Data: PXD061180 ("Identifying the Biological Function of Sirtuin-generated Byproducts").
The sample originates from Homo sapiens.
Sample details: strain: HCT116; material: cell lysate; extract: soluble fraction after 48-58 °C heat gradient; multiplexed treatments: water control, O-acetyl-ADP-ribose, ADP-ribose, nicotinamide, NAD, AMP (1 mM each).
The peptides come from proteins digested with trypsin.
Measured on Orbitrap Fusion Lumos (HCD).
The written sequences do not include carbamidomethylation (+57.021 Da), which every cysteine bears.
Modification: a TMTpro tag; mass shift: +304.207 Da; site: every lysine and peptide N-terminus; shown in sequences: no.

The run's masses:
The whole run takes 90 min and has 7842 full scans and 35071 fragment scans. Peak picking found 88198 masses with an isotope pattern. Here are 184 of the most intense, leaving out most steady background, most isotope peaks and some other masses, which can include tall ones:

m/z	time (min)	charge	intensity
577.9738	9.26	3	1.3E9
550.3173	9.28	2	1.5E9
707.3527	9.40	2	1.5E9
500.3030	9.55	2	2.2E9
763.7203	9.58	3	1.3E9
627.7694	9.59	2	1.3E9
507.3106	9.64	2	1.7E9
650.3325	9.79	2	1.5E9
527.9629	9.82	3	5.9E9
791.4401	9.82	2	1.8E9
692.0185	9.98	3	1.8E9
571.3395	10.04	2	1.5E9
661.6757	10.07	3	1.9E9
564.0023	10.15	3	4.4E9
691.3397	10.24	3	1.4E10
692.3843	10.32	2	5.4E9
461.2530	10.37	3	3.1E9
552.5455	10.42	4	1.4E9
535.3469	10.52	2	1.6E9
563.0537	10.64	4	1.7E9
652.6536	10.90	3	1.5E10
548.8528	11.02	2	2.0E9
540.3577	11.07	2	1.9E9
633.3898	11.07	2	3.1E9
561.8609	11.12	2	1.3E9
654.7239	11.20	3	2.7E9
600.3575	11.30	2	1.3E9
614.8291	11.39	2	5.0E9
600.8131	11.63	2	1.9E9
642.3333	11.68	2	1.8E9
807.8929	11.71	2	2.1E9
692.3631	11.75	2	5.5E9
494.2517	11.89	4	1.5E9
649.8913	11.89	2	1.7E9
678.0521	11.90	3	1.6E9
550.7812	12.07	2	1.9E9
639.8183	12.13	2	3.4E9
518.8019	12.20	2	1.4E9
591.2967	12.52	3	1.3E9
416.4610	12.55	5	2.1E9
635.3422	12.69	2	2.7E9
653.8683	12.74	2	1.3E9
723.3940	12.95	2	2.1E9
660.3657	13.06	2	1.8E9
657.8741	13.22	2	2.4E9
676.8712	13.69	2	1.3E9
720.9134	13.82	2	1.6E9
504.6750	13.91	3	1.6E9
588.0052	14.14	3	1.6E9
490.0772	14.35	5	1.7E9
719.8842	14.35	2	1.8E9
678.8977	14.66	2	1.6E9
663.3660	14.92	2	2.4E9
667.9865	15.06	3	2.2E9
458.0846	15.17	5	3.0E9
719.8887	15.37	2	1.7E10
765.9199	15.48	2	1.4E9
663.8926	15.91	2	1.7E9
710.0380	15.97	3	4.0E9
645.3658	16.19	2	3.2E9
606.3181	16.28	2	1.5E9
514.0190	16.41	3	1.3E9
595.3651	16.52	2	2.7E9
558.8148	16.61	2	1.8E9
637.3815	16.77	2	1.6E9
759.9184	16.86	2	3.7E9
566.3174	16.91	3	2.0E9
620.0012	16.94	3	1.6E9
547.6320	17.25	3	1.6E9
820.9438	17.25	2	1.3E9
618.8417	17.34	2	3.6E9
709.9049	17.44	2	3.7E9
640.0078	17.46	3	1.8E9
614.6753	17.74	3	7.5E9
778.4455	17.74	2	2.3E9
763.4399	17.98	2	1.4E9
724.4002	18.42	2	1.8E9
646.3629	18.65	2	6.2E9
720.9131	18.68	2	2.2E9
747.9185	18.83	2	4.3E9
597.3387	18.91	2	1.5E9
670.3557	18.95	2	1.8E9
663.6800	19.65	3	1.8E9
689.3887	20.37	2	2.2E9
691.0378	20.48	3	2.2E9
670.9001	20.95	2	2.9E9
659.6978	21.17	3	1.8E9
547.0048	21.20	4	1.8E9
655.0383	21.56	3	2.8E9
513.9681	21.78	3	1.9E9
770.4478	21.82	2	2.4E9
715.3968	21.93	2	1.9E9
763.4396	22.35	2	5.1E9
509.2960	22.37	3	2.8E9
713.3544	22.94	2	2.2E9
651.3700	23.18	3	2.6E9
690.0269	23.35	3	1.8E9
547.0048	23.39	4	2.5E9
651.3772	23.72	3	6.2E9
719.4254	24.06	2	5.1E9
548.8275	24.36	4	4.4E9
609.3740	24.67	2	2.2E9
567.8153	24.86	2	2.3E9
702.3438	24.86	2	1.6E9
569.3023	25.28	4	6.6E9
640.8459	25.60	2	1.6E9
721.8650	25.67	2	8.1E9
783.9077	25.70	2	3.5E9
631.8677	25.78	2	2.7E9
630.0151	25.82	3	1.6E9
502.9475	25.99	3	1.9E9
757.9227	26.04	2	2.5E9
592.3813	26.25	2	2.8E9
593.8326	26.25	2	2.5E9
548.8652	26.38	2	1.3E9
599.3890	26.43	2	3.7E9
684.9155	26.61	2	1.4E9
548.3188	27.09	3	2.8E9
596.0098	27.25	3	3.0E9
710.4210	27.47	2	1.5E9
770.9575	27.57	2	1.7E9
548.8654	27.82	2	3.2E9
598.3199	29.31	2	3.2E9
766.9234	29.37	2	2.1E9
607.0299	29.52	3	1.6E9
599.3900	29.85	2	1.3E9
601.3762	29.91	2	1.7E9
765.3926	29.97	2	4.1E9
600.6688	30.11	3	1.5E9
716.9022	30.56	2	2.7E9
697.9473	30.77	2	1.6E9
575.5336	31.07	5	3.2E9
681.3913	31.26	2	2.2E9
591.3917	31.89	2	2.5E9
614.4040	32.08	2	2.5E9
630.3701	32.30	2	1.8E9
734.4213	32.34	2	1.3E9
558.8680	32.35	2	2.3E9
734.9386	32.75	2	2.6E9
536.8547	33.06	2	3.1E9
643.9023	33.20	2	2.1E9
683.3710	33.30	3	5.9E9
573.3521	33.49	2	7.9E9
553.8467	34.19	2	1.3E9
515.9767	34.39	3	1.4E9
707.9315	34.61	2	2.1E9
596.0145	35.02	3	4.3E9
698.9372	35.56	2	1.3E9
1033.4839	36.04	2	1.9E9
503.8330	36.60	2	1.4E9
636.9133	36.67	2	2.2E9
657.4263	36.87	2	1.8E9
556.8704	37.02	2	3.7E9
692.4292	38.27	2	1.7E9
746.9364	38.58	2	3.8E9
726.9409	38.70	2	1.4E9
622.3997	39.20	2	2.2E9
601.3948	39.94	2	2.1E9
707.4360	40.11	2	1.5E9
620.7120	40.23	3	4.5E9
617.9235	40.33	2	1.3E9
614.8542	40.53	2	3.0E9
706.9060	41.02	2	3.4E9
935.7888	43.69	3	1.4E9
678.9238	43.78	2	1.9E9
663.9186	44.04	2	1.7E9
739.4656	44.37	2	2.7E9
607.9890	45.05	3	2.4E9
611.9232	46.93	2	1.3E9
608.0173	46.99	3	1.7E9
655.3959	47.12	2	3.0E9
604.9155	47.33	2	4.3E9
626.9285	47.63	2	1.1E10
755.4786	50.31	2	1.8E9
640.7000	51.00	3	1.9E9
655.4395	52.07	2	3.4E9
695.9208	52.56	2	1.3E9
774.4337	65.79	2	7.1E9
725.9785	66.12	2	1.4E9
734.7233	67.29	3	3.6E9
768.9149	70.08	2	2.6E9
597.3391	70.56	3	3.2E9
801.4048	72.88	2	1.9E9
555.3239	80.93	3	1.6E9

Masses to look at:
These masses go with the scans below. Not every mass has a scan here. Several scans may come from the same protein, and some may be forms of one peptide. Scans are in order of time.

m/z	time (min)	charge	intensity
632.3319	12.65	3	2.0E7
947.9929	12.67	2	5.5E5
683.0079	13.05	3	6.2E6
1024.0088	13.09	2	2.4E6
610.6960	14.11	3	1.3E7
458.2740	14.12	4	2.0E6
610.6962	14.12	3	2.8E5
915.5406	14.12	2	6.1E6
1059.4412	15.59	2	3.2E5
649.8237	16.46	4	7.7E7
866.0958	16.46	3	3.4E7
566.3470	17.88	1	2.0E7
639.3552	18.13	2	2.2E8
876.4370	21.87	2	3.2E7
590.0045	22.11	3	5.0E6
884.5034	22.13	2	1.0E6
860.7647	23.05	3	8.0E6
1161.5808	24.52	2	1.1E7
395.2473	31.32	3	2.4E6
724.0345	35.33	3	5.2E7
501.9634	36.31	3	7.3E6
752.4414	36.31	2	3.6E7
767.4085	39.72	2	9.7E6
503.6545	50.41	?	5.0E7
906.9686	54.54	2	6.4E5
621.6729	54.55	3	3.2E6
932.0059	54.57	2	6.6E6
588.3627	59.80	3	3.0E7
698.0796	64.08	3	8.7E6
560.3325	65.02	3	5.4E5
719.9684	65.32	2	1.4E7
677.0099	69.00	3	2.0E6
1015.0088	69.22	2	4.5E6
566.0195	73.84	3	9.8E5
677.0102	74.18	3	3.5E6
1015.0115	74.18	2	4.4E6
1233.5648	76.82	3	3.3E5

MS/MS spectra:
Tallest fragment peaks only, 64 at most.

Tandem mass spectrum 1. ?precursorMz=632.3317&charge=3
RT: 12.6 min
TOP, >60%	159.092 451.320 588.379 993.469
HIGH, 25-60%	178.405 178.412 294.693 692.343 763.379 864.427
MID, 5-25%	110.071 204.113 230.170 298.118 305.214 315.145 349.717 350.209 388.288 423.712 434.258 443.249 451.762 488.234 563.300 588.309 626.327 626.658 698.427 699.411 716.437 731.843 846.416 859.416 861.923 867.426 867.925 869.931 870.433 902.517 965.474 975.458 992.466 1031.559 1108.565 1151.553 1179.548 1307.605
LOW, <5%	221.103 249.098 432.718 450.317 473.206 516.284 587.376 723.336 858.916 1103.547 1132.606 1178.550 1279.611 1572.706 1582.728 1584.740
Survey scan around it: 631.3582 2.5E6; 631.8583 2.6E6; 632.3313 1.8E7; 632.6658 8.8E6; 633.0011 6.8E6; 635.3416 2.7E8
Fragment annotation: y1 = 451.320 | y2 = 588.379 | y2 2+ = 294.693 | y3 = 716.437 | y4 = 902.517 | y4 2+ = 451.762 | y5 = 1031.559 | y5 2+ = 516.284 | y6 = 1132.606 | b1 = 434.258 | b2 = 563.300 | b3 = 692.343 | b4 = 763.379 | b5 = 864.427 | b6 = 993.469 | b7 = 1179.548 | b8 = 1307.605 | y3-H2O = 698.427 | y3-NH3 = 699.411 | y3-NH3 2+ = 350.209 | y4-NH3 2+ = 443.249 | b5-H2O = 846.416 | b6-H2O = 975.458 | a6 = 965.474 | a7 = 1151.553 | a8 = 1279.611 | parent-H2O 3+ = 626.327 | parent-NH3 3+ = 626.658 | WQ internal = 315.145 | imm H = 110.071 | imm W = 159.092 | whole tag = 305.214
Peptide matches: {"EEEATEWQHK": "near certain, 99%"}

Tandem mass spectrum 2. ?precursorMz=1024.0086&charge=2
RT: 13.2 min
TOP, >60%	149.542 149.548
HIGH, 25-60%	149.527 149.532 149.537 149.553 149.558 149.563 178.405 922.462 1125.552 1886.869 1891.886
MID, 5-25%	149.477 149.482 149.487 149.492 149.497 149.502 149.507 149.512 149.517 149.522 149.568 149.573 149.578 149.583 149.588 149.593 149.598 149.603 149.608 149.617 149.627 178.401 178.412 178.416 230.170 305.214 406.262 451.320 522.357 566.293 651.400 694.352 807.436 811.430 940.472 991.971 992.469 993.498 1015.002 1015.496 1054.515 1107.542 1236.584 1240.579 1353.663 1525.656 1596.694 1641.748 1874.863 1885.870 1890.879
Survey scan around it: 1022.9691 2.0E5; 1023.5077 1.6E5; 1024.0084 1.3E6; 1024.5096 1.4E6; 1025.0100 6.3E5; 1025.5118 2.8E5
Fragment annotation: y1 = 451.320 | y2 = 522.357 | y3 = 651.400 | y4 = 811.430 | y5 = 940.472 | y6 = 1054.515 | y7 = 1125.552 | y8 = 1240.579 | y9 = 1353.663 | y11 = 1641.748 | b1 = 406.262 | b2 = 566.293 | b3 = 694.352 | b4 = 807.436 | b5 = 922.462 | b6 = 993.498 | b7 = 1107.542 | b8 = 1236.584 | b10 = 1525.656 | b11 = 1596.694 | parent-H2O 2+ = 1015.002 | parent-NH3 2+ = 1015.496 | whole tag = 305.214
Peptide matches: {"TCQLDANECEAK": "near certain, 99%"}

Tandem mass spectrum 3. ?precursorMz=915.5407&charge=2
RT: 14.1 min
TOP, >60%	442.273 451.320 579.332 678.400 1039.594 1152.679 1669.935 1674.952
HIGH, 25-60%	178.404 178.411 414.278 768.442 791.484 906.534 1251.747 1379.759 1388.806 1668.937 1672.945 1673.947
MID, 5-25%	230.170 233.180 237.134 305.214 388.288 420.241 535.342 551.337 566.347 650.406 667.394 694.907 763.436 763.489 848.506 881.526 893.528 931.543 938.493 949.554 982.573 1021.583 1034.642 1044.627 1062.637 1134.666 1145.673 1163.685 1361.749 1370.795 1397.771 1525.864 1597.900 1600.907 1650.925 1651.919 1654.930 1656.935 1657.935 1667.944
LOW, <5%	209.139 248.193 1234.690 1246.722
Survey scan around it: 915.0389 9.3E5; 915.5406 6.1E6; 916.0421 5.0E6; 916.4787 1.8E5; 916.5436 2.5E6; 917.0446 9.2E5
Fragment annotation: y1 = 451.320 | y2 = 566.347 | y3 = 667.394 | y4 = 768.442 | y5 = 881.526 | y6 = 982.573 | y7 = 1039.594 | y8 = 1152.679 | y9 = 1251.747 | y10 = 1388.806 | y10 2+ = 694.907 | b1 = 442.273 | b2 = 579.332 | b3 = 678.400 | b4 = 791.484 | b5 = 848.506 | b6 = 949.554 | b7 = 1062.637 | b8 = 1163.685 | b10 = 1379.759 | y7-H2O = 1021.583 | y8-H2O = 1134.666 | y10-H2O = 1370.795 | b6-H2O = 931.543 | b7-H2O = 1044.627 | b8-H2O = 1145.673 | b9-H2O = 1246.722 | b10-H2O = 1361.749 | a1 = 414.278 | a2 = 551.337 | a3 = 650.406 | a4 = 763.489 | a7 = 1034.642 | parent-H2O 2+ = 906.534 | HV-CO internal = 209.139 | HV internal = 237.134 | whole tag = 305.214
Peptide matches: {"HHVLGTITTDK": "near certain, 99%"}

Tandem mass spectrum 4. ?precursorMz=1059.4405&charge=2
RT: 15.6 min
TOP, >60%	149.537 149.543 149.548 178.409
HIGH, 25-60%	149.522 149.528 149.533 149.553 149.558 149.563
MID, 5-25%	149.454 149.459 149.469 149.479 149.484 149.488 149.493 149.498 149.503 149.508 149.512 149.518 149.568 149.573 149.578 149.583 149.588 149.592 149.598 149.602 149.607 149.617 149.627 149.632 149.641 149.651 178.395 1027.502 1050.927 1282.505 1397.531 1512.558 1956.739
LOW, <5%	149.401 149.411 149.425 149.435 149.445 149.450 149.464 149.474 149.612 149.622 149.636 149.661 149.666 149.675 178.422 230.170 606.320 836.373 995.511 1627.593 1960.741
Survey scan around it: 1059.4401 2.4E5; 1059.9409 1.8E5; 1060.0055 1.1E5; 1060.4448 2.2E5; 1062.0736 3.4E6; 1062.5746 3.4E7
Fragment annotation: y10 = 1282.505 | y11 = 1397.531 | y12 = 1512.558 | y13 = 1627.593 | b2 = 606.320 | b4 = 836.373 | parent-NH3 2+ = 1050.927
Peptide matches: {"WDDDCNTCQCLNGR": "very likely, 90%"}

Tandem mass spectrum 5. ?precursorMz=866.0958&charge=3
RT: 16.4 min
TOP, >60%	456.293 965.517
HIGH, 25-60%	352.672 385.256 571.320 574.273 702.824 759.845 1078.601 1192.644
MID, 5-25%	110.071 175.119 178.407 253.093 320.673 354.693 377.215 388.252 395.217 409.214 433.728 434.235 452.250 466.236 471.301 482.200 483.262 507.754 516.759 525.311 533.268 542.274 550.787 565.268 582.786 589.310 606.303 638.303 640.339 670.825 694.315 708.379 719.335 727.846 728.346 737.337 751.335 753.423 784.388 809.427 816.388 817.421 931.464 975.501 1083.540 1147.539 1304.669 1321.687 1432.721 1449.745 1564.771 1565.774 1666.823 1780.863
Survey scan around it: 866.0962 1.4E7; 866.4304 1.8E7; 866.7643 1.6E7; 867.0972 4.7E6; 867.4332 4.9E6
Fragment annotation: y1 = 175.119 | y3 = 385.256 | y4 = 456.293 | y5 = 571.320 | y6 = 708.379 | y6 2+ = 354.693 | y7 = 809.427 | y8 2+ = 433.728 | y9 = 965.517 | y9 2+ = 483.262 | y10 = 1078.601 | y11 = 1192.644 | y12 = 1321.687 | y13 = 1449.745 | y14 = 1564.771 | b1 = 452.250 | b2 = 589.310 | b3 2+ = 352.672 | b4 = 817.421 | b4 2+ = 409.214 | b5 = 931.464 | b5 2+ = 466.236 | b6 2+ = 516.759 | b7 = 1147.539 | b7 2+ = 574.273 | b8 2+ = 638.303 | b9 2+ = 702.824 | b10 2+ = 759.845 | b11 2+ = 816.388 | y12-NH3 = 1304.669 | y13-NH3 = 1432.721 | b2-CH4SO = 525.311 | b3-CH4SO = 640.339 | b4-CH4SO = 753.423 | b6-H2O 2+ = 507.754 | b7-CH4SO = 1083.540 | b7-H2O 2+ = 565.268 | b9-NH3 2+ = 694.315 | b10-NH3 2+ = 751.335 | HD internal = 253.093 | imm H = 110.071 | y14 isotope = 1565.774
Peptide matches: {"M(+15.99)HDLNTDQENLVGTHDAPIR": "near certain, 99%"}

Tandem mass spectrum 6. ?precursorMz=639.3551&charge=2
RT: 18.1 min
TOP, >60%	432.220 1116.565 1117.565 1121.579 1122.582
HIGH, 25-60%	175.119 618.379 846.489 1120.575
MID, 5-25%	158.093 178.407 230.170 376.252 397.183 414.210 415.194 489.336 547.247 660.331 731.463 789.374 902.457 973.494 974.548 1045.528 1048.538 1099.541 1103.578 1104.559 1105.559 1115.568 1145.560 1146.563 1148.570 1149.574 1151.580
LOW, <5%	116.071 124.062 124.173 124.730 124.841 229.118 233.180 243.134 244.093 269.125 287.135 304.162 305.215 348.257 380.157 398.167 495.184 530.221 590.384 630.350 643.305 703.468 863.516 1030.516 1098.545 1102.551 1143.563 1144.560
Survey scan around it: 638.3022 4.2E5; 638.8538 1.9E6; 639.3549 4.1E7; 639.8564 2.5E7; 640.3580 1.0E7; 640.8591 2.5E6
Fragment annotation: y1 = 175.119 | y2 = 304.162 | y3 = 432.220 | y4 = 547.247 | y5 = 660.331 | y6 = 789.374 | y7 = 902.457 | b1 = 376.252 | b2 = 489.336 | b3 = 618.379 | b4 = 731.463 | b5 = 846.489 | b6 = 974.548 | y1-NH3 = 158.093 | y2-NH3 = 287.135 | y3-H2O = 414.210 | y3-NH3 = 415.194 | y4-NH3 = 530.221 | y5-NH3 = 643.305 | a1 = 348.257 | a3 = 590.384 | a4 = 703.468 | parent-H2O 2+ = 630.350 | whole tag = 305.215
Peptide matches: {"ALELDQER": "near certain, 99%"}

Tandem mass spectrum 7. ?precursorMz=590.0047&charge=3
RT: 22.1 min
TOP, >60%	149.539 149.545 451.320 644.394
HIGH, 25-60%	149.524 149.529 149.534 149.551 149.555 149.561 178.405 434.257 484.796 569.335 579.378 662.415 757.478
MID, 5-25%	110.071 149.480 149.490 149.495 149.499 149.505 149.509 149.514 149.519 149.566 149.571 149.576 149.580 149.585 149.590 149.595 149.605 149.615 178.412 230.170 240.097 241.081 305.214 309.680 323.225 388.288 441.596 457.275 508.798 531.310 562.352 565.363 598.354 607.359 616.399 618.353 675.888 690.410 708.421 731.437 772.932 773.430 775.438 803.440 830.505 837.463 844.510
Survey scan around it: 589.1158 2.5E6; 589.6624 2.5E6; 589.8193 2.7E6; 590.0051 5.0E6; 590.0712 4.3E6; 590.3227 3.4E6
Fragment annotation: y1 = 451.320 | y2 = 579.378 | y3 = 708.421 | y4 = 837.463 | b1 = 434.257 | b2 = 531.310 | b3 = 644.394 | b4 = 757.478 | b5 = 844.510 | y2-NH3 = 562.352 | y3-H2O = 690.410 | a3 = 616.399 | whole tag = 305.214
Peptide matches: {"EPIISSEEQK": "near certain, 99%"}

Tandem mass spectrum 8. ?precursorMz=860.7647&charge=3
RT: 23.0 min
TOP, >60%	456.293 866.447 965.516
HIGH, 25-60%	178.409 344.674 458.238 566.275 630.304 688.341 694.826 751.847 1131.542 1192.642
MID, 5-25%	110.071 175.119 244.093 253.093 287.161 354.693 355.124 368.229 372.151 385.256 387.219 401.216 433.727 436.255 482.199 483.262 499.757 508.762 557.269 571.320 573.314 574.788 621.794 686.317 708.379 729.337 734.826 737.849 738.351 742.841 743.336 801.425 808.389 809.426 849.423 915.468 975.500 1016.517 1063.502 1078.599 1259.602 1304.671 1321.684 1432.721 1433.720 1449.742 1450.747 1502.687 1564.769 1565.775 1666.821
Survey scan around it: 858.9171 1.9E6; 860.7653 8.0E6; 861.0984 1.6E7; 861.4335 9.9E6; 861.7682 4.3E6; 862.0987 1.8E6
Compared with scan 5, the neutral mass is about 15.99 Da lighter. Shared peaks include that scan's y8 2+, y9, y9 2+, y10, y11, y12, y13 and y14. Moved by the same mass, divided by the ion's charge: scan 5's b1 to 436.255, b2 to 573.314, b3 2+ to 344.674, b4 to 801.425, b4 2+ to 401.216.
Fragment annotation: y1 = 175.119 | y3 = 385.256 | y4 = 456.293 | y5 = 571.320 | y6 = 708.379 | y6 2+ = 354.693 | y7 = 809.426 | y8 = 866.447 | y8 2+ = 433.727 | y9 = 965.516 | y9 2+ = 483.262 | y10 = 1078.599 | y11 = 1192.642 | y12 = 1321.684 | y13 = 1449.742 | y14 = 1564.769 | b1 = 436.255 | b2 = 573.314 | b2 2+ = 287.161 | b3 = 688.341 | b3 2+ = 344.674 | b4 = 801.425 | b4 2+ = 401.216 | b5 = 915.468 | b5 2+ = 458.238 | b6 = 1016.517 | b6 2+ = 508.762 | b7 = 1131.542 | b7 2+ = 566.275 | b8 = 1259.602 | b8 2+ = 630.304 | b9 2+ = 694.826 | b10 = 1502.687 | b10 2+ = 751.847 | b11 2+ = 808.389 | y3-NH3 = 368.229 | y8-NH3 = 849.423 | y12-NH3 = 1304.671 | y13-NH3 = 1432.721 | b6-H2O 2+ = 499.757 | b7-H2O 2+ = 557.269 | b8-NH3 2+ = 621.794 | b9-NH3 2+ = 686.317 | b10-H2O 2+ = 742.841 | b10-NH3 2+ = 743.336 | DQ internal = 244.093 | HD internal = 253.093 | QEN internal = 372.151 | imm H = 110.071 | y13-NH3 isotope = 1433.720 | y13 isotope = 1450.747 | y14 isotope = 1565.775
Peptide matches: {"MHDLNTDQENLVGTHDAPIR": "near certain, 99%"}

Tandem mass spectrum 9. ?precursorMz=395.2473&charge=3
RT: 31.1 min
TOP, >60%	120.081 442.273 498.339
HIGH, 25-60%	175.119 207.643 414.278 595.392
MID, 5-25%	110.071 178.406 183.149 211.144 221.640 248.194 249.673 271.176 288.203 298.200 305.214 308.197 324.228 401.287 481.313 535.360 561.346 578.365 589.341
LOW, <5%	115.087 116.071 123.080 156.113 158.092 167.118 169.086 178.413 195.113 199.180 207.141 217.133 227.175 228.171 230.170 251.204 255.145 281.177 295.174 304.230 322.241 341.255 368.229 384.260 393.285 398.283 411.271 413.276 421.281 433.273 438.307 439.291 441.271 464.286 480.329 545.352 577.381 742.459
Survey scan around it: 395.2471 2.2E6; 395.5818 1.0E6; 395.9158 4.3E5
Fragment annotation: y1 = 175.119 | y2 = 288.203 | y3 = 401.287 | y4 = 498.339 | y4 2+ = 249.673 | y5 = 595.392 | y5 2+ = 298.200 | y6 = 742.459 | b1 = 442.273 | b1 2+ = 221.640 | b2 = 589.341 | b2 2+ = 295.174 | y1-NH3 = 158.092 | y2-NH3 = 271.176 | y3-NH3 = 384.260 | y4-H2O = 480.329 | y4-NH3 = 481.313 | y5-NH3 = 578.365 | a1 = 414.278 | a2 = 561.346 | PP-CO internal = 167.118 | PL-CO internal = 183.149 | PP internal = 195.113 | LL-CO internal = 199.180 | PL internal = 211.144 | LL internal = 227.175 | PPL internal = 308.197 | PLL internal = 324.228 | PPLL internal = 421.281 | imm H = 110.071 | imm F = 120.081 | whole tag = 305.214
Peptide matches: {"HFPPLLR": "near certain, 99%"}

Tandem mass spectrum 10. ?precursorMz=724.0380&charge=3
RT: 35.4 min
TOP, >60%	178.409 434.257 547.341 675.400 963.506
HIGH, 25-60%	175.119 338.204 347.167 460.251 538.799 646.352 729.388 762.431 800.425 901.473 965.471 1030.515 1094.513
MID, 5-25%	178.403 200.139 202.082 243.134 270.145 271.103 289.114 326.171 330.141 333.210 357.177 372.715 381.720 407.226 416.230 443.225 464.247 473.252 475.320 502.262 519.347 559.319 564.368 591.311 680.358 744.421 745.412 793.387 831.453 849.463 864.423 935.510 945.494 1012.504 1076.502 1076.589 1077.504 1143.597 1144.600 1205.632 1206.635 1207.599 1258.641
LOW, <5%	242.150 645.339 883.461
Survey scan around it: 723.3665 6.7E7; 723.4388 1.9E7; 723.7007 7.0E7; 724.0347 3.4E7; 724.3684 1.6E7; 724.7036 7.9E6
Fragment annotation: y1 = 175.119 | y3 = 347.167 | y4 = 460.251 | y5 = 559.319 | y6 = 646.352 | y7 = 793.387 | y8 = 864.423 | y9 = 965.471 | y10 = 1094.513 | y11 = 1207.599 | b1 = 434.257 | b2 = 547.341 | b3 = 675.400 | b4 = 762.431 | b5 = 849.463 | b6 = 963.506 | b7 = 1076.589 | b8 = 1205.632 | y3-NH3 = 330.141 | y4-NH3 = 443.225 | y7-CH4SO = 729.388 | y8-CH4SO = 800.425 | y9-CH4SO = 901.473 | y10-CH4SO = 1030.515 | y10-H2O = 1076.502 | y11-CH4SO = 1143.597 | b4-H2O = 744.421 | b5-H2O = 831.453 | b6-H2O = 945.494 | a2 = 519.347 | a6 = 935.510 | SN internal = 202.082 | IQ internal = 242.150 | LE internal = 243.134 | SSN-H2O internal = 271.103 | SSN internal = 289.114 | NLE internal = 357.177 | y10-H2O isotope = 1077.504 | y11-CH4SO isotope = 1144.600 | b8 isotope = 1206.635
Peptide matches: {"EIQSSNLETAM(+15.99)SVIGDR": "near certain, 99%"}

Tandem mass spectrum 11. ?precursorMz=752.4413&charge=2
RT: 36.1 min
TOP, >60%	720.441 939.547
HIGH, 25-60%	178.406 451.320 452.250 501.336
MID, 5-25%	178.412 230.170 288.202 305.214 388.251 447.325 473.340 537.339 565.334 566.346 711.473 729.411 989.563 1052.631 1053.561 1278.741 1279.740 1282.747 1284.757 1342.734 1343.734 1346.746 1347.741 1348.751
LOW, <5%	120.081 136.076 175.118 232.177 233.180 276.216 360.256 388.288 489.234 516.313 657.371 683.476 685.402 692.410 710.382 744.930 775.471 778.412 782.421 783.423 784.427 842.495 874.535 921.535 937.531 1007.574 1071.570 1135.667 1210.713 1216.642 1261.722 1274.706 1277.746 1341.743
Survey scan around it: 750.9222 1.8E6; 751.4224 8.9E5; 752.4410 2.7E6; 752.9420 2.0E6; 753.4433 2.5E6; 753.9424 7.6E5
Fragment annotation: y1 = 451.320 | y2 = 566.346 | y3 = 729.411 | y4 = 842.495 | y5 = 939.547 | y6 = 1052.631 | b1 = 452.250 | b2 = 565.334 | b4 = 775.471 | b6 = 1053.561 | y5-H2O = 921.535 | b2-CH4SO = 501.336 | b4-CH4SO = 711.473 | b5-CH4SO = 874.535 | b6-CH4SO = 989.563 | a2 = 537.339 | parent-CH4SO 2+ = 720.441 | PLYD internal = 489.234 | imm Y = 136.076 | whole tag = 305.214
Peptide matches: {"M(+15.99)IPLYDK": "near certain, 99%"}

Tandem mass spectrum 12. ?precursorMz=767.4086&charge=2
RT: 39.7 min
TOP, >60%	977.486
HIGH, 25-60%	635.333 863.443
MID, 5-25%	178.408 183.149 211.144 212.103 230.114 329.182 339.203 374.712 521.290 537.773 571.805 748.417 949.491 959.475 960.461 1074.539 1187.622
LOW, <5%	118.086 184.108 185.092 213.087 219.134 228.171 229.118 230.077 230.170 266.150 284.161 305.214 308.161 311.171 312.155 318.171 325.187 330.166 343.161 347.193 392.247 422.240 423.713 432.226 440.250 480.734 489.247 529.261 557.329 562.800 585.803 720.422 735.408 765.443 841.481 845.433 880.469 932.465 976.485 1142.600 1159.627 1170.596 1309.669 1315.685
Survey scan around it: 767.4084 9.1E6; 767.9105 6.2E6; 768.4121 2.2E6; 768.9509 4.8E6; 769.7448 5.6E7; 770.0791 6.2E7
Fragment annotation: y1 = 118.086 | y2 = 219.134 | y3 = 347.193 | y5 = 557.329 | b1 = 392.247 | b2 = 521.290 | b3 = 635.333 | b4 = 748.417 | b5 = 863.443 | b6 = 977.486 | b7 = 1074.539 | b8 = 1187.622 | b9 = 1315.685 | y3-H2O = 329.182 | y3-NH3 = 330.166 | b5-H2O = 845.433 | b6-H2O = 959.475 | b6-NH3 = 960.461 | b8-NH3 = 1170.596 | a4 = 720.422 | a6 = 949.491 | a8 = 1159.627 | PI-CO internal = 183.149 | NP-CO internal = 184.108 | PI internal = 211.144 | NP internal = 212.103 | LD internal = 229.118 | DN internal = 230.077 | QT internal = 230.114 | NPI internal = 325.187 | PIQ internal = 339.203 | NLD internal = 343.161 | PIQT internal = 440.250 | whole tag = 305.214
Peptide matches: {"SENLDNPIQTV": "near certain, 99%"}

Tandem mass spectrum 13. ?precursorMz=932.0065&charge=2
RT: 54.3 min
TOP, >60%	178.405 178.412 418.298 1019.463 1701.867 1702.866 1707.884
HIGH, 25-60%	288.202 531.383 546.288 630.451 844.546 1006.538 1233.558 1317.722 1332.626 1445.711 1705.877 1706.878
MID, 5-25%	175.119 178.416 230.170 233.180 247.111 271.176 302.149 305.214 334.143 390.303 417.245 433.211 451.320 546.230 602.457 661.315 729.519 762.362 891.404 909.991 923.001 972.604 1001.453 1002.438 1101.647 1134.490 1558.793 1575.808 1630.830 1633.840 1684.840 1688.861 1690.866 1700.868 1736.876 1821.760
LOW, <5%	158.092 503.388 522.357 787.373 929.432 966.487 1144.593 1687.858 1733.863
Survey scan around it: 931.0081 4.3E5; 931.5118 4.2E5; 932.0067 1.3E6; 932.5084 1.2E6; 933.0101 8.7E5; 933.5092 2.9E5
Fragment annotation: y1 = 175.119 | y2 = 288.202 | y3 = 417.245 | y4 = 546.288 | y5 = 661.315 | y6 = 762.362 | y7 = 891.404 | y8 = 1019.463 | y9 = 1134.490 | y10 = 1233.558 | y11 = 1332.626 | y12 = 1445.711 | b1 = 418.298 | b2 = 531.383 | b3 = 630.451 | b4 = 729.519 | b5 = 844.546 | b6 = 972.604 | b7 = 1101.647 | b9 = 1317.722 | b11 = 1575.808 | y1-NH3 = 158.092 | y2-NH3 = 271.176 | y8-H2O = 1001.453 | y8-NH3 = 1002.438 | b11-NH3 = 1558.793 | a1 = 390.303 | a2 = 503.388 | a3 = 602.457 | parent-H2O 2+ = 923.001 | whole tag = 305.214
Peptide matches: {"LLVVDQETDEELR": "near certain, 99%"}

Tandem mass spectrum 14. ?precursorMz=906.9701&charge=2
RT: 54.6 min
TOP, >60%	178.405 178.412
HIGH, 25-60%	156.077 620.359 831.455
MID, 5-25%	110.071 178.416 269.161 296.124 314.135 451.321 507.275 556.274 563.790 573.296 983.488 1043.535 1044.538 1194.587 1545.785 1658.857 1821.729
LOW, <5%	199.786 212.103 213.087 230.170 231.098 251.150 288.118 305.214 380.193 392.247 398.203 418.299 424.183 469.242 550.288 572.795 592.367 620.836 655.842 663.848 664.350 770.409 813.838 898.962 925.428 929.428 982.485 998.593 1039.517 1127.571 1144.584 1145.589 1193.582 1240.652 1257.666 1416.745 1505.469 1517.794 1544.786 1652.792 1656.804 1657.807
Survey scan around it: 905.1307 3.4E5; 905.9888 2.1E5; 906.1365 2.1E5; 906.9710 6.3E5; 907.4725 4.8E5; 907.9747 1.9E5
Fragment annotation: y1 = 156.077 | y2 = 269.161 | y3 = 398.203 | y4 = 469.242 | y5 = 556.274 | y7 = 770.409 | y9 = 982.485 | y11 = 1193.582 | b1 = 392.247 | b2 = 507.275 | b3 = 620.359 | b5 = 831.455 | b7 = 1043.535 | b8 = 1144.584 | b9 = 1257.666 | b12 = 1544.786 | y2-H2O = 251.150 | y3-H2O = 380.193 | b9-NH3 = 1240.652 | a3 = 592.367 | PN internal = 212.103 | PD internal = 213.087 | SAE internal = 288.118 | PDT-H2O internal = 296.124 | PDT internal = 314.135 | PNPD internal = 424.183 | imm H = 110.071 | whole tag = 305.214 | b8 isotope = 1145.589
Peptide matches: {"SDLPNPDTLSAELH": "near certain, 99%"}

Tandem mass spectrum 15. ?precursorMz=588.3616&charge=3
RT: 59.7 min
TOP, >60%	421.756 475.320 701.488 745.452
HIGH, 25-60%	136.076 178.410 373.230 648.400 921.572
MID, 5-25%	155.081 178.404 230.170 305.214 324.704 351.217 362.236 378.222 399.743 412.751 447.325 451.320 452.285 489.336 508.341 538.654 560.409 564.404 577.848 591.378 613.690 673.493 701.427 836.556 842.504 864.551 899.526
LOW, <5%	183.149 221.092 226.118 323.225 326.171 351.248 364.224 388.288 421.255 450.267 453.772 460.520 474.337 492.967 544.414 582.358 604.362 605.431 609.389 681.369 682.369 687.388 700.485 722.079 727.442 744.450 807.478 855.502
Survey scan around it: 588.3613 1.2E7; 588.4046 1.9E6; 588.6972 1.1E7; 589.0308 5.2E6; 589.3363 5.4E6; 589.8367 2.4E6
Fragment annotation: y1 = 451.320 | y2 = 508.341 | b2 = 475.320 | b4 = 701.488 | b5 = 864.551 | a2 = 447.325 | a3 = 560.409 | a4 = 673.493 | a5 = 836.556 | parent-H2O 3+ = 582.358 | imm Y = 136.076 | whole tag = 305.214
Peptide matches: {"AVLLYEYVGK": "likely, 80%", "another sequence or form": "long shot, 20%"}

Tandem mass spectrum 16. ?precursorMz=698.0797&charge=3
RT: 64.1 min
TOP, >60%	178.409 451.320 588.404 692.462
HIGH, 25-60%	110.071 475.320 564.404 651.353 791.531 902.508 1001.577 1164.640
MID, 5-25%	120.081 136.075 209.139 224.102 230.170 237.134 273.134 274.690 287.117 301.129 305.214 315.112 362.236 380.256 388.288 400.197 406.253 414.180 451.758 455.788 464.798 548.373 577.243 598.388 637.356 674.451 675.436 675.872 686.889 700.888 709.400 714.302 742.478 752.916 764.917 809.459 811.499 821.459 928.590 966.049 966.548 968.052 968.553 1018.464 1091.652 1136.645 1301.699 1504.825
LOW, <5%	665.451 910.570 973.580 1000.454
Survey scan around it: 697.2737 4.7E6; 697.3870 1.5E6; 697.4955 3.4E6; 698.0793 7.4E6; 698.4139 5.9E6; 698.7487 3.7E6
Fragment annotation: y1 = 451.320 | y2 = 564.404 | y3 = 692.462 | y4 = 791.531 | y5 = 928.590 | y5 2+ = 464.798 | y6 = 1091.652 | y10 = 1504.825 | y10 2+ = 752.916 | y11 2+ = 809.459 | b1 = 362.236 | b2 = 475.320 | b3 = 588.404 | b5 = 742.478 | b6 = 902.508 | b7 = 1001.577 | b8 = 1164.640 | b9 = 1301.699 | b9 2+ = 651.353 | b10 2+ = 700.888 | b11 2+ = 764.917 | b12 2+ = 821.459 | y3-H2O = 674.451 | y3-NH3 = 675.436 | a7 = 973.580 | a8 = 1136.645 | HV-CO internal = 209.139 | HV internal = 237.134 | YH-CO internal = 273.134 | YH internal = 301.129 | PGC internal = 315.112 | VYH internal = 400.197 | PGCV internal = 414.180 | PGCVY internal = 577.243 | PGCVYH internal = 714.302 | imm H = 110.071 | imm Y = 136.075 | whole tag = 305.214
Peptide matches: {"GLLPGCVYHVQLK": "near certain, 99%"}

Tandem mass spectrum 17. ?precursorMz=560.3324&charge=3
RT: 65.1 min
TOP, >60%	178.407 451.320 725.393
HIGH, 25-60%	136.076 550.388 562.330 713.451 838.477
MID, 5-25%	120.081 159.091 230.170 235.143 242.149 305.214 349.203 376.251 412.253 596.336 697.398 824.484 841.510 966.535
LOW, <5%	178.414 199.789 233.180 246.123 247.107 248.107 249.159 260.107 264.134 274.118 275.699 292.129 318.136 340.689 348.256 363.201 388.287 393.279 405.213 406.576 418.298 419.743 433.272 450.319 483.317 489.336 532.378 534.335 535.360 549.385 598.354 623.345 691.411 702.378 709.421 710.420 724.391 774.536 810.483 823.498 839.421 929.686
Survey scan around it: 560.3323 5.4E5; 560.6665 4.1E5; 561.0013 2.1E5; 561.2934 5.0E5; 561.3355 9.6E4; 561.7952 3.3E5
Fragment annotation: y1 = 451.320 | y2 = 550.388 | y2 2+ = 275.699 | y3 = 713.451 | y4 = 841.510 | b1 = 376.251 | b2 = 562.330 | b3 = 725.393 | b4 = 838.477 | b5 = 966.535 | y2-H2O = 532.378 | y4-H2O = 823.498 | y4-NH3 = 824.484 | a1 = 348.256 | a2 = 534.335 | a3 = 697.398 | a4 = 810.483 | IQ internal = 242.149 | QY-CO internal = 264.134 | QY internal = 292.129 | YIQ internal = 405.213 | imm Y = 136.076 | imm W = 159.091 | whole tag = 305.214
Peptide matches: {"AWYIQYVK": "near certain, 99%"}

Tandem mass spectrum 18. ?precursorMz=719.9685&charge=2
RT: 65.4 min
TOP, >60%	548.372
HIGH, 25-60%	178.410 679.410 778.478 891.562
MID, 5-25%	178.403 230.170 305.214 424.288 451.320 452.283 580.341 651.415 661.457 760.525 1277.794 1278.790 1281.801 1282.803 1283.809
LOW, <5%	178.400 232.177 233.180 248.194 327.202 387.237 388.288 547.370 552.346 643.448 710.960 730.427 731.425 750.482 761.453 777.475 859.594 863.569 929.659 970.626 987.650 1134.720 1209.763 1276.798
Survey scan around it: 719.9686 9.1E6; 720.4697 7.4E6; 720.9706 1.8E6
Fragment annotation: y1 = 451.320 | y2 = 548.372 | y3 = 661.457 | y4 = 760.525 | y5 = 859.594 | y6 = 987.650 | b1 = 452.283 | b2 = 580.341 | b3 = 679.410 | b4 = 778.478 | b5 = 891.562 | y3-H2O = 643.448 | y6-NH3 = 970.626 | b4-NH3 = 761.453 | a1 = 424.288 | a2 = 552.346 | a3 = 651.415 | a4 = 750.482 | a5 = 863.569 | parent-H2O 2+ = 710.960 | QVV internal = 327.202 | whole tag = 305.214
Peptide matches: {"FQVVIPK": "near certain, 99%"}

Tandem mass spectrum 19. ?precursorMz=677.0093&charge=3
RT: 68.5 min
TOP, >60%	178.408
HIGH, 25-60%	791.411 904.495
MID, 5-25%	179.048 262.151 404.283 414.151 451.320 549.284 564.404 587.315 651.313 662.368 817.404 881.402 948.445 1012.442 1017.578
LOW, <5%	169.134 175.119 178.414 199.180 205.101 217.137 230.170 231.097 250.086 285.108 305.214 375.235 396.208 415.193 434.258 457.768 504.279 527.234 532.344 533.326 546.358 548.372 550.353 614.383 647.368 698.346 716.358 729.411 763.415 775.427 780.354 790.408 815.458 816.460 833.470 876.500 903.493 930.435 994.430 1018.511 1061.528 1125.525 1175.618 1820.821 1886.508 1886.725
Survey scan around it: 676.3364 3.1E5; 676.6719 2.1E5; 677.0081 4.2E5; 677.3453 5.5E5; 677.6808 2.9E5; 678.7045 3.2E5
Fragment annotation: y1 = 175.119 | y2 = 262.151 | y3 = 375.235 | y4 = 504.279 | y5 = 651.313 | y6 = 780.354 | y7 = 881.402 | y8 = 1012.442 | y9 = 1125.525 | b1 = 434.258 | b2 = 549.284 | b3 = 662.368 | b4 = 791.411 | b5 = 904.495 | b6 = 1017.578 | y5-CH4SO = 587.315 | y6-CH4SO = 716.358 | y7-CH4SO = 817.404 | y8-CH4SO = 948.445 | y8-H2O = 994.430 | y9-CH4SO = 1061.528 | a4 = 763.415 | a5 = 876.500 | TE internal = 231.097 | whole tag = 305.214
Peptide matches: {"EDLELIMTEM(+15.99)EISR": "near certain, 99%"}

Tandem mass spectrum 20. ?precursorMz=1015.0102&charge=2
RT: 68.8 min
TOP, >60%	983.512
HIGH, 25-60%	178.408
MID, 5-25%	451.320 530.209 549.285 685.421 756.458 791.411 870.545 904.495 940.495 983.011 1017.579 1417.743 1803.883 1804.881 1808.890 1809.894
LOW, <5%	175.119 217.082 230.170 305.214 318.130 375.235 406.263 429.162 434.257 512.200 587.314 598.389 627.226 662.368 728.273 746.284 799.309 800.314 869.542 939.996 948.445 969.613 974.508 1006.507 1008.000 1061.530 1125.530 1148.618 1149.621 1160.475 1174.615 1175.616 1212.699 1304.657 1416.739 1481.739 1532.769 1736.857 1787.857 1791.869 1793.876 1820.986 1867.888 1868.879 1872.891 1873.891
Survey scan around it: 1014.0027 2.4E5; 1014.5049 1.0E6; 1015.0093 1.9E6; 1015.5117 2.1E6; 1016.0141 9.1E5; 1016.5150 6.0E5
The same neutral mass as scan 19, in a different charge state and at about the same time. Shared peaks include that scan's b2, b3, b4, b5, b6, y1, y3 and y9.
Fragment annotation: y1 = 175.119 | y3 = 375.235 | y9 = 1125.530 | b1 = 434.257 | b2 = 549.285 | b3 = 662.368 | b4 = 791.411 | b5 = 904.495 | b6 = 1017.579 | b7 = 1148.618 | y5-CH4SO = 587.314 | y8-CH4SO = 948.445 | y9-CH4SO = 1061.530 | y10-CH4SO = 1174.615 | y12-CH4SO = 1416.739 | a1 = 406.263 | parent-CH4SO 2+ = 983.011 | parent-NH3 2+ = 1006.507 | whole tag = 305.214 | b7 isotope = 1149.621 | y10-CH4SO isotope = 1175.616
Peptide matches: {"EDLELIMTEM(+15.99)EISR": "very likely, 85%", "EDLELIM(+15.99)TEMEISR": "long shot, 5%"}
These differ only in where the modification sits.

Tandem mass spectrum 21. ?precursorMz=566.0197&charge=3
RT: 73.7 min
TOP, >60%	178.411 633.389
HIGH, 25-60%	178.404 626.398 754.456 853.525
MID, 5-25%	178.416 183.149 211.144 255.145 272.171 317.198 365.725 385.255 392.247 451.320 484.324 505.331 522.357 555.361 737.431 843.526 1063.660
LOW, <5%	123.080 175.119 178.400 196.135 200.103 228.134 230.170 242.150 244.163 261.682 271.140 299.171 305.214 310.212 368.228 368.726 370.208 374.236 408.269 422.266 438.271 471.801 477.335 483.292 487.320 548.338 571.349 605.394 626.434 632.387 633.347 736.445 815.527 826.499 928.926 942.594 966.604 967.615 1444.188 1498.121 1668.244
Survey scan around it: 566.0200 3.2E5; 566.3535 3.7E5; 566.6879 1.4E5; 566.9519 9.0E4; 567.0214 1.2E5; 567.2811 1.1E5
Fragment annotation: y1 = 175.119 | y2 = 272.171 | y3 = 385.255 | y4 = 484.324 | y5 = 555.361 | y6 = 626.398 | y7 = 754.456 | y8 = 853.525 | y9 = 966.604 | y10 = 1063.660 | b1 = 392.247 | b2 = 505.331 | b3 = 633.389 | b5 = 843.526 | b6 = 942.594 | y2-NH3 = 255.145 | y3-NH3 = 368.228 | y7-NH3 = 737.431 | b2-H2O = 487.320 | b5-NH3 = 826.499 | a2 = 477.335 | a3 = 605.394 | a5 = 815.527 | PL-CO internal = 183.149 | QA internal = 200.103 | PL internal = 211.144 | VQ internal = 228.134 | LQ internal = 242.150 | QAA internal = 271.140 | VQA internal = 299.171 | PLV internal = 310.212 | VQAA internal = 370.208 | QPLV internal = 438.271 | whole tag = 305.214
Peptide matches: {"SLQPLVQAAVLPR": "near certain, 99%"}

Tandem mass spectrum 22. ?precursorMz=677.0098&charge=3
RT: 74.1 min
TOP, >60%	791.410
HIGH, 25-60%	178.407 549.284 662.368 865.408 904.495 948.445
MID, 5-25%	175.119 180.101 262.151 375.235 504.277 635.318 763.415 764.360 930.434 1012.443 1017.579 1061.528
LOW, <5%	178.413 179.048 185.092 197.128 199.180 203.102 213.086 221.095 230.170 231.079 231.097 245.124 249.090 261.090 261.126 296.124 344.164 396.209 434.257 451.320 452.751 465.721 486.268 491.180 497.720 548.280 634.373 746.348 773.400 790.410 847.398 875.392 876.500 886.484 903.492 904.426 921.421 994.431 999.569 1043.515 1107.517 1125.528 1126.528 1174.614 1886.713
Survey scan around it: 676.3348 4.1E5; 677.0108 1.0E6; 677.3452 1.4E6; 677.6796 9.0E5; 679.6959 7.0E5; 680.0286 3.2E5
The same precursor as scan 19, but 6 min later. A modification may sit on another residue here, which would move the fragments between the two sites. The peaks in common include scan 19's b5, b6, y1, y2, y3, y4, y8 and y9.
Fragment annotation: y1 = 175.119 | y2 = 262.151 | y3 = 375.235 | y4 = 504.277 | y5 = 635.318 | y6 = 764.360 | y7 = 865.408 | y8 = 1012.443 | y9 = 1125.528 | b1 = 434.257 | b2 = 549.284 | b3 = 662.368 | b4 = 791.410 | b5 = 904.495 | b6 = 1017.579 | y2-NH3 = 245.124 | y4-H2O = 486.268 | y6-H2O = 746.348 | y7-H2O = 847.398 | y8-CH4SO = 948.445 | y8-H2O = 994.431 | y8-H2O 2+ = 497.720 | y9-CH4SO = 1061.528 | y9-H2O = 1107.517 | y10-CH4SO = 1174.614 | b4-H2O = 773.400 | b5-H2O = 886.484 | b6-H2O = 999.569 | a3 = 634.373 | a4 = 763.415 | a5 = 876.500 | TE-CO internal = 203.102 | TE-H2O internal = 213.086 | M(+15.99)T-CO internal = 221.095 | M(+15.99)T-H2O internal = 231.079 | TE internal = 231.097 | M(+15.99)T internal = 249.090 | EM internal = 261.090 | IM(+15.99) internal = 261.126 | TEME internal = 491.180 | y9 isotope = 1126.528
Peptide matches: {"EDLELIM(+15.99)TEMEISR": "near certain, 99%"}

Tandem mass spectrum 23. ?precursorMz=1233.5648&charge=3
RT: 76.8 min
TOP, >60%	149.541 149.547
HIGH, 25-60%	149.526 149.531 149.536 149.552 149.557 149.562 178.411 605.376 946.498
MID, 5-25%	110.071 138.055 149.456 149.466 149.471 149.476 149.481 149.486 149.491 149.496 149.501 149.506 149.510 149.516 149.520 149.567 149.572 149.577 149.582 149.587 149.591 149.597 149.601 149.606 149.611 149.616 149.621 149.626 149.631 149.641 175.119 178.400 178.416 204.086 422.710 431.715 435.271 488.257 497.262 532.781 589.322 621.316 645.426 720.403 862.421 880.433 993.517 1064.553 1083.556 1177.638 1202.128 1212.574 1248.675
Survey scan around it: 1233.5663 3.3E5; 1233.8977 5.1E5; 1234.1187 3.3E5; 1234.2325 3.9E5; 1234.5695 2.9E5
Fragment annotation: y1 = 175.119 | y3 = 435.271 | y5 = 605.376 | y6 = 720.403 | y8 = 946.498 | y9 = 1083.556 | b3 = 621.316 | b6 = 880.433 | b7 = 993.517 | b8 = 1064.553 | b9 = 1177.638 | b10 = 1248.675 | b6-H2O = 862.421 | imm H = 110.071
Peptide matches: {"SNDGTTLAIASSYMYEM(+15.99)DDTEHPEDGIFIR": "toss-up, 50%", "SNDGTTLAIASSYM(+15.99)YEMDDTEHPEDGIFIR": "long shot, 35%"}
These differ only in where the modification sits.

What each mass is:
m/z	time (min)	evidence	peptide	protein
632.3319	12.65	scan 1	EEEATEWQHK	RDX
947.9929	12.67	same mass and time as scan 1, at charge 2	EEEATEWQHK	RDX
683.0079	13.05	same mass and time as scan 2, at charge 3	TCQLDANECEAK	JAG1
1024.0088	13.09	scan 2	TCQLDANECEAK	JAG1
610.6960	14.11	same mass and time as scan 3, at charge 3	HHVLGTITTDK	NOMO1 (or a close relative)
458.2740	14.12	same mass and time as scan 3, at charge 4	HHVLGTITTDK	NOMO1 (or a close relative)
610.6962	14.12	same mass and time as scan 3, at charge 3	HHVLGTITTDK	NOMO1 (or a close relative)
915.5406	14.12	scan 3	HHVLGTITTDK	NOMO1 (or a close relative)
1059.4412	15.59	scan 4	WDDDCNTCQCLNGR	JAG1
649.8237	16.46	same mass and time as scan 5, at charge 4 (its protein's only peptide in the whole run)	M(+15.99)HDLNTDQENLVGTHDAPIR	BUB3 (rests on one peptide)
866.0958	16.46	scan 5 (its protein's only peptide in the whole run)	M(+15.99)HDLNTDQENLVGTHDAPIR	BUB3 (rests on one peptide)
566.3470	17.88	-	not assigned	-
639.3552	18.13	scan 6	ALELDQER	RDX
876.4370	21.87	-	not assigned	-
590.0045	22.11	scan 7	EPIISSEEQK	CFAP298
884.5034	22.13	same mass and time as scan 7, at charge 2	EPIISSEEQK	CFAP298
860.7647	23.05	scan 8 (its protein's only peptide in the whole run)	MHDLNTDQENLVGTHDAPIR	BUB3 (rests on one peptide)
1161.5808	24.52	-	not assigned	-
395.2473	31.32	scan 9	HFPPLLR	NOMO1 (or a close relative)
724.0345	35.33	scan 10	EIQSSNLETAM(+15.99)SVIGDR	HYPK
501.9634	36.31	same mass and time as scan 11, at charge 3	M(+15.99)IPLYDK	NOMO1 (or a close relative)
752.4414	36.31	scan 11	M(+15.99)IPLYDK	NOMO1 (or a close relative)
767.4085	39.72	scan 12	SENLDNPIQTV	NOMO1 (or a close relative)
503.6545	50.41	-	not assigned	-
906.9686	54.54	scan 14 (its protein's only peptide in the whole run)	SDLPNPDTLSAELH	THAP12 (rests on one peptide)
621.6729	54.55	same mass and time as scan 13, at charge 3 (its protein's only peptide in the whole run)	LLVVDQETDEELR	NHERF2 (rests on one peptide)
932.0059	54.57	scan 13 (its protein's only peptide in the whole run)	LLVVDQETDEELR	NHERF2 (rests on one peptide)
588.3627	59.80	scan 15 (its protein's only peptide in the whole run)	AVLLYEYVGK (uncertain)	NATD1, if the peptide is right (rests on one peptide)
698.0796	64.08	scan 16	GLLPGCVYHVQLK	NOMO1 (or a close relative)
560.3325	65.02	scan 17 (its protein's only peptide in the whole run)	AWYIQYVK	MLXIPL (rests on one peptide)
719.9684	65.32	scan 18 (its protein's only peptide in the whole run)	FQVVIPK	TRAPPC6A (rests on one peptide)
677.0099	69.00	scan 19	EDLELIMTEM(+15.99)EISR	HYPK
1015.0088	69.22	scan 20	EDLELIMTEM(+15.99)EISR (site uncertain)	HYPK
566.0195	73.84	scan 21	SLQPLVQAAVLPR	PML
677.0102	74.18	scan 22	EDLELIM(+15.99)TEMEISR	HYPK
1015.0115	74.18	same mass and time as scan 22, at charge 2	EDLELIM(+15.99)TEMEISR	HYPK
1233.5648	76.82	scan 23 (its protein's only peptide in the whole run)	SNDGTTLAIASSYMYEM(+15.99)DDTEHPEDGIFIR (site uncertain)	BUB3 (rests on one peptide)

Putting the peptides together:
- Scans 1 and 6: 2 peptides of Radixin (RDX, P35241). These scans cover residues 372-379 and 439-448 of its 583 residues.
- Scans 2 and 4: 2 peptides of Protein jagged-1 (JAG1, P78504). These scans cover residues 408-419 and 876-889 of its 1218 residues.
- Scans 3, 9, 11, 12 and 16: 5 peptides of BOS complex subunit NOMO1 (NOMO1, Q15155). These scans cover residues 79-85, 666-676, 1007-1019, 1080-1090 and 1099-1105 of its 1222 residues. Each could also come from a close relative.
- Scans 5, 8 and 23: 2 peptides of Mitotic checkpoint protein BUB3 (BUB3, O43684). These scans cover residues 81-100 and 285-314 of its 328 residues.
- Scans 10, 19, 20 and 22: 2 peptides of Huntingtin-interacting protein K (HYPK, Q9NX55). These scans cover residues 46-62 and 85-98 of its 121 residues.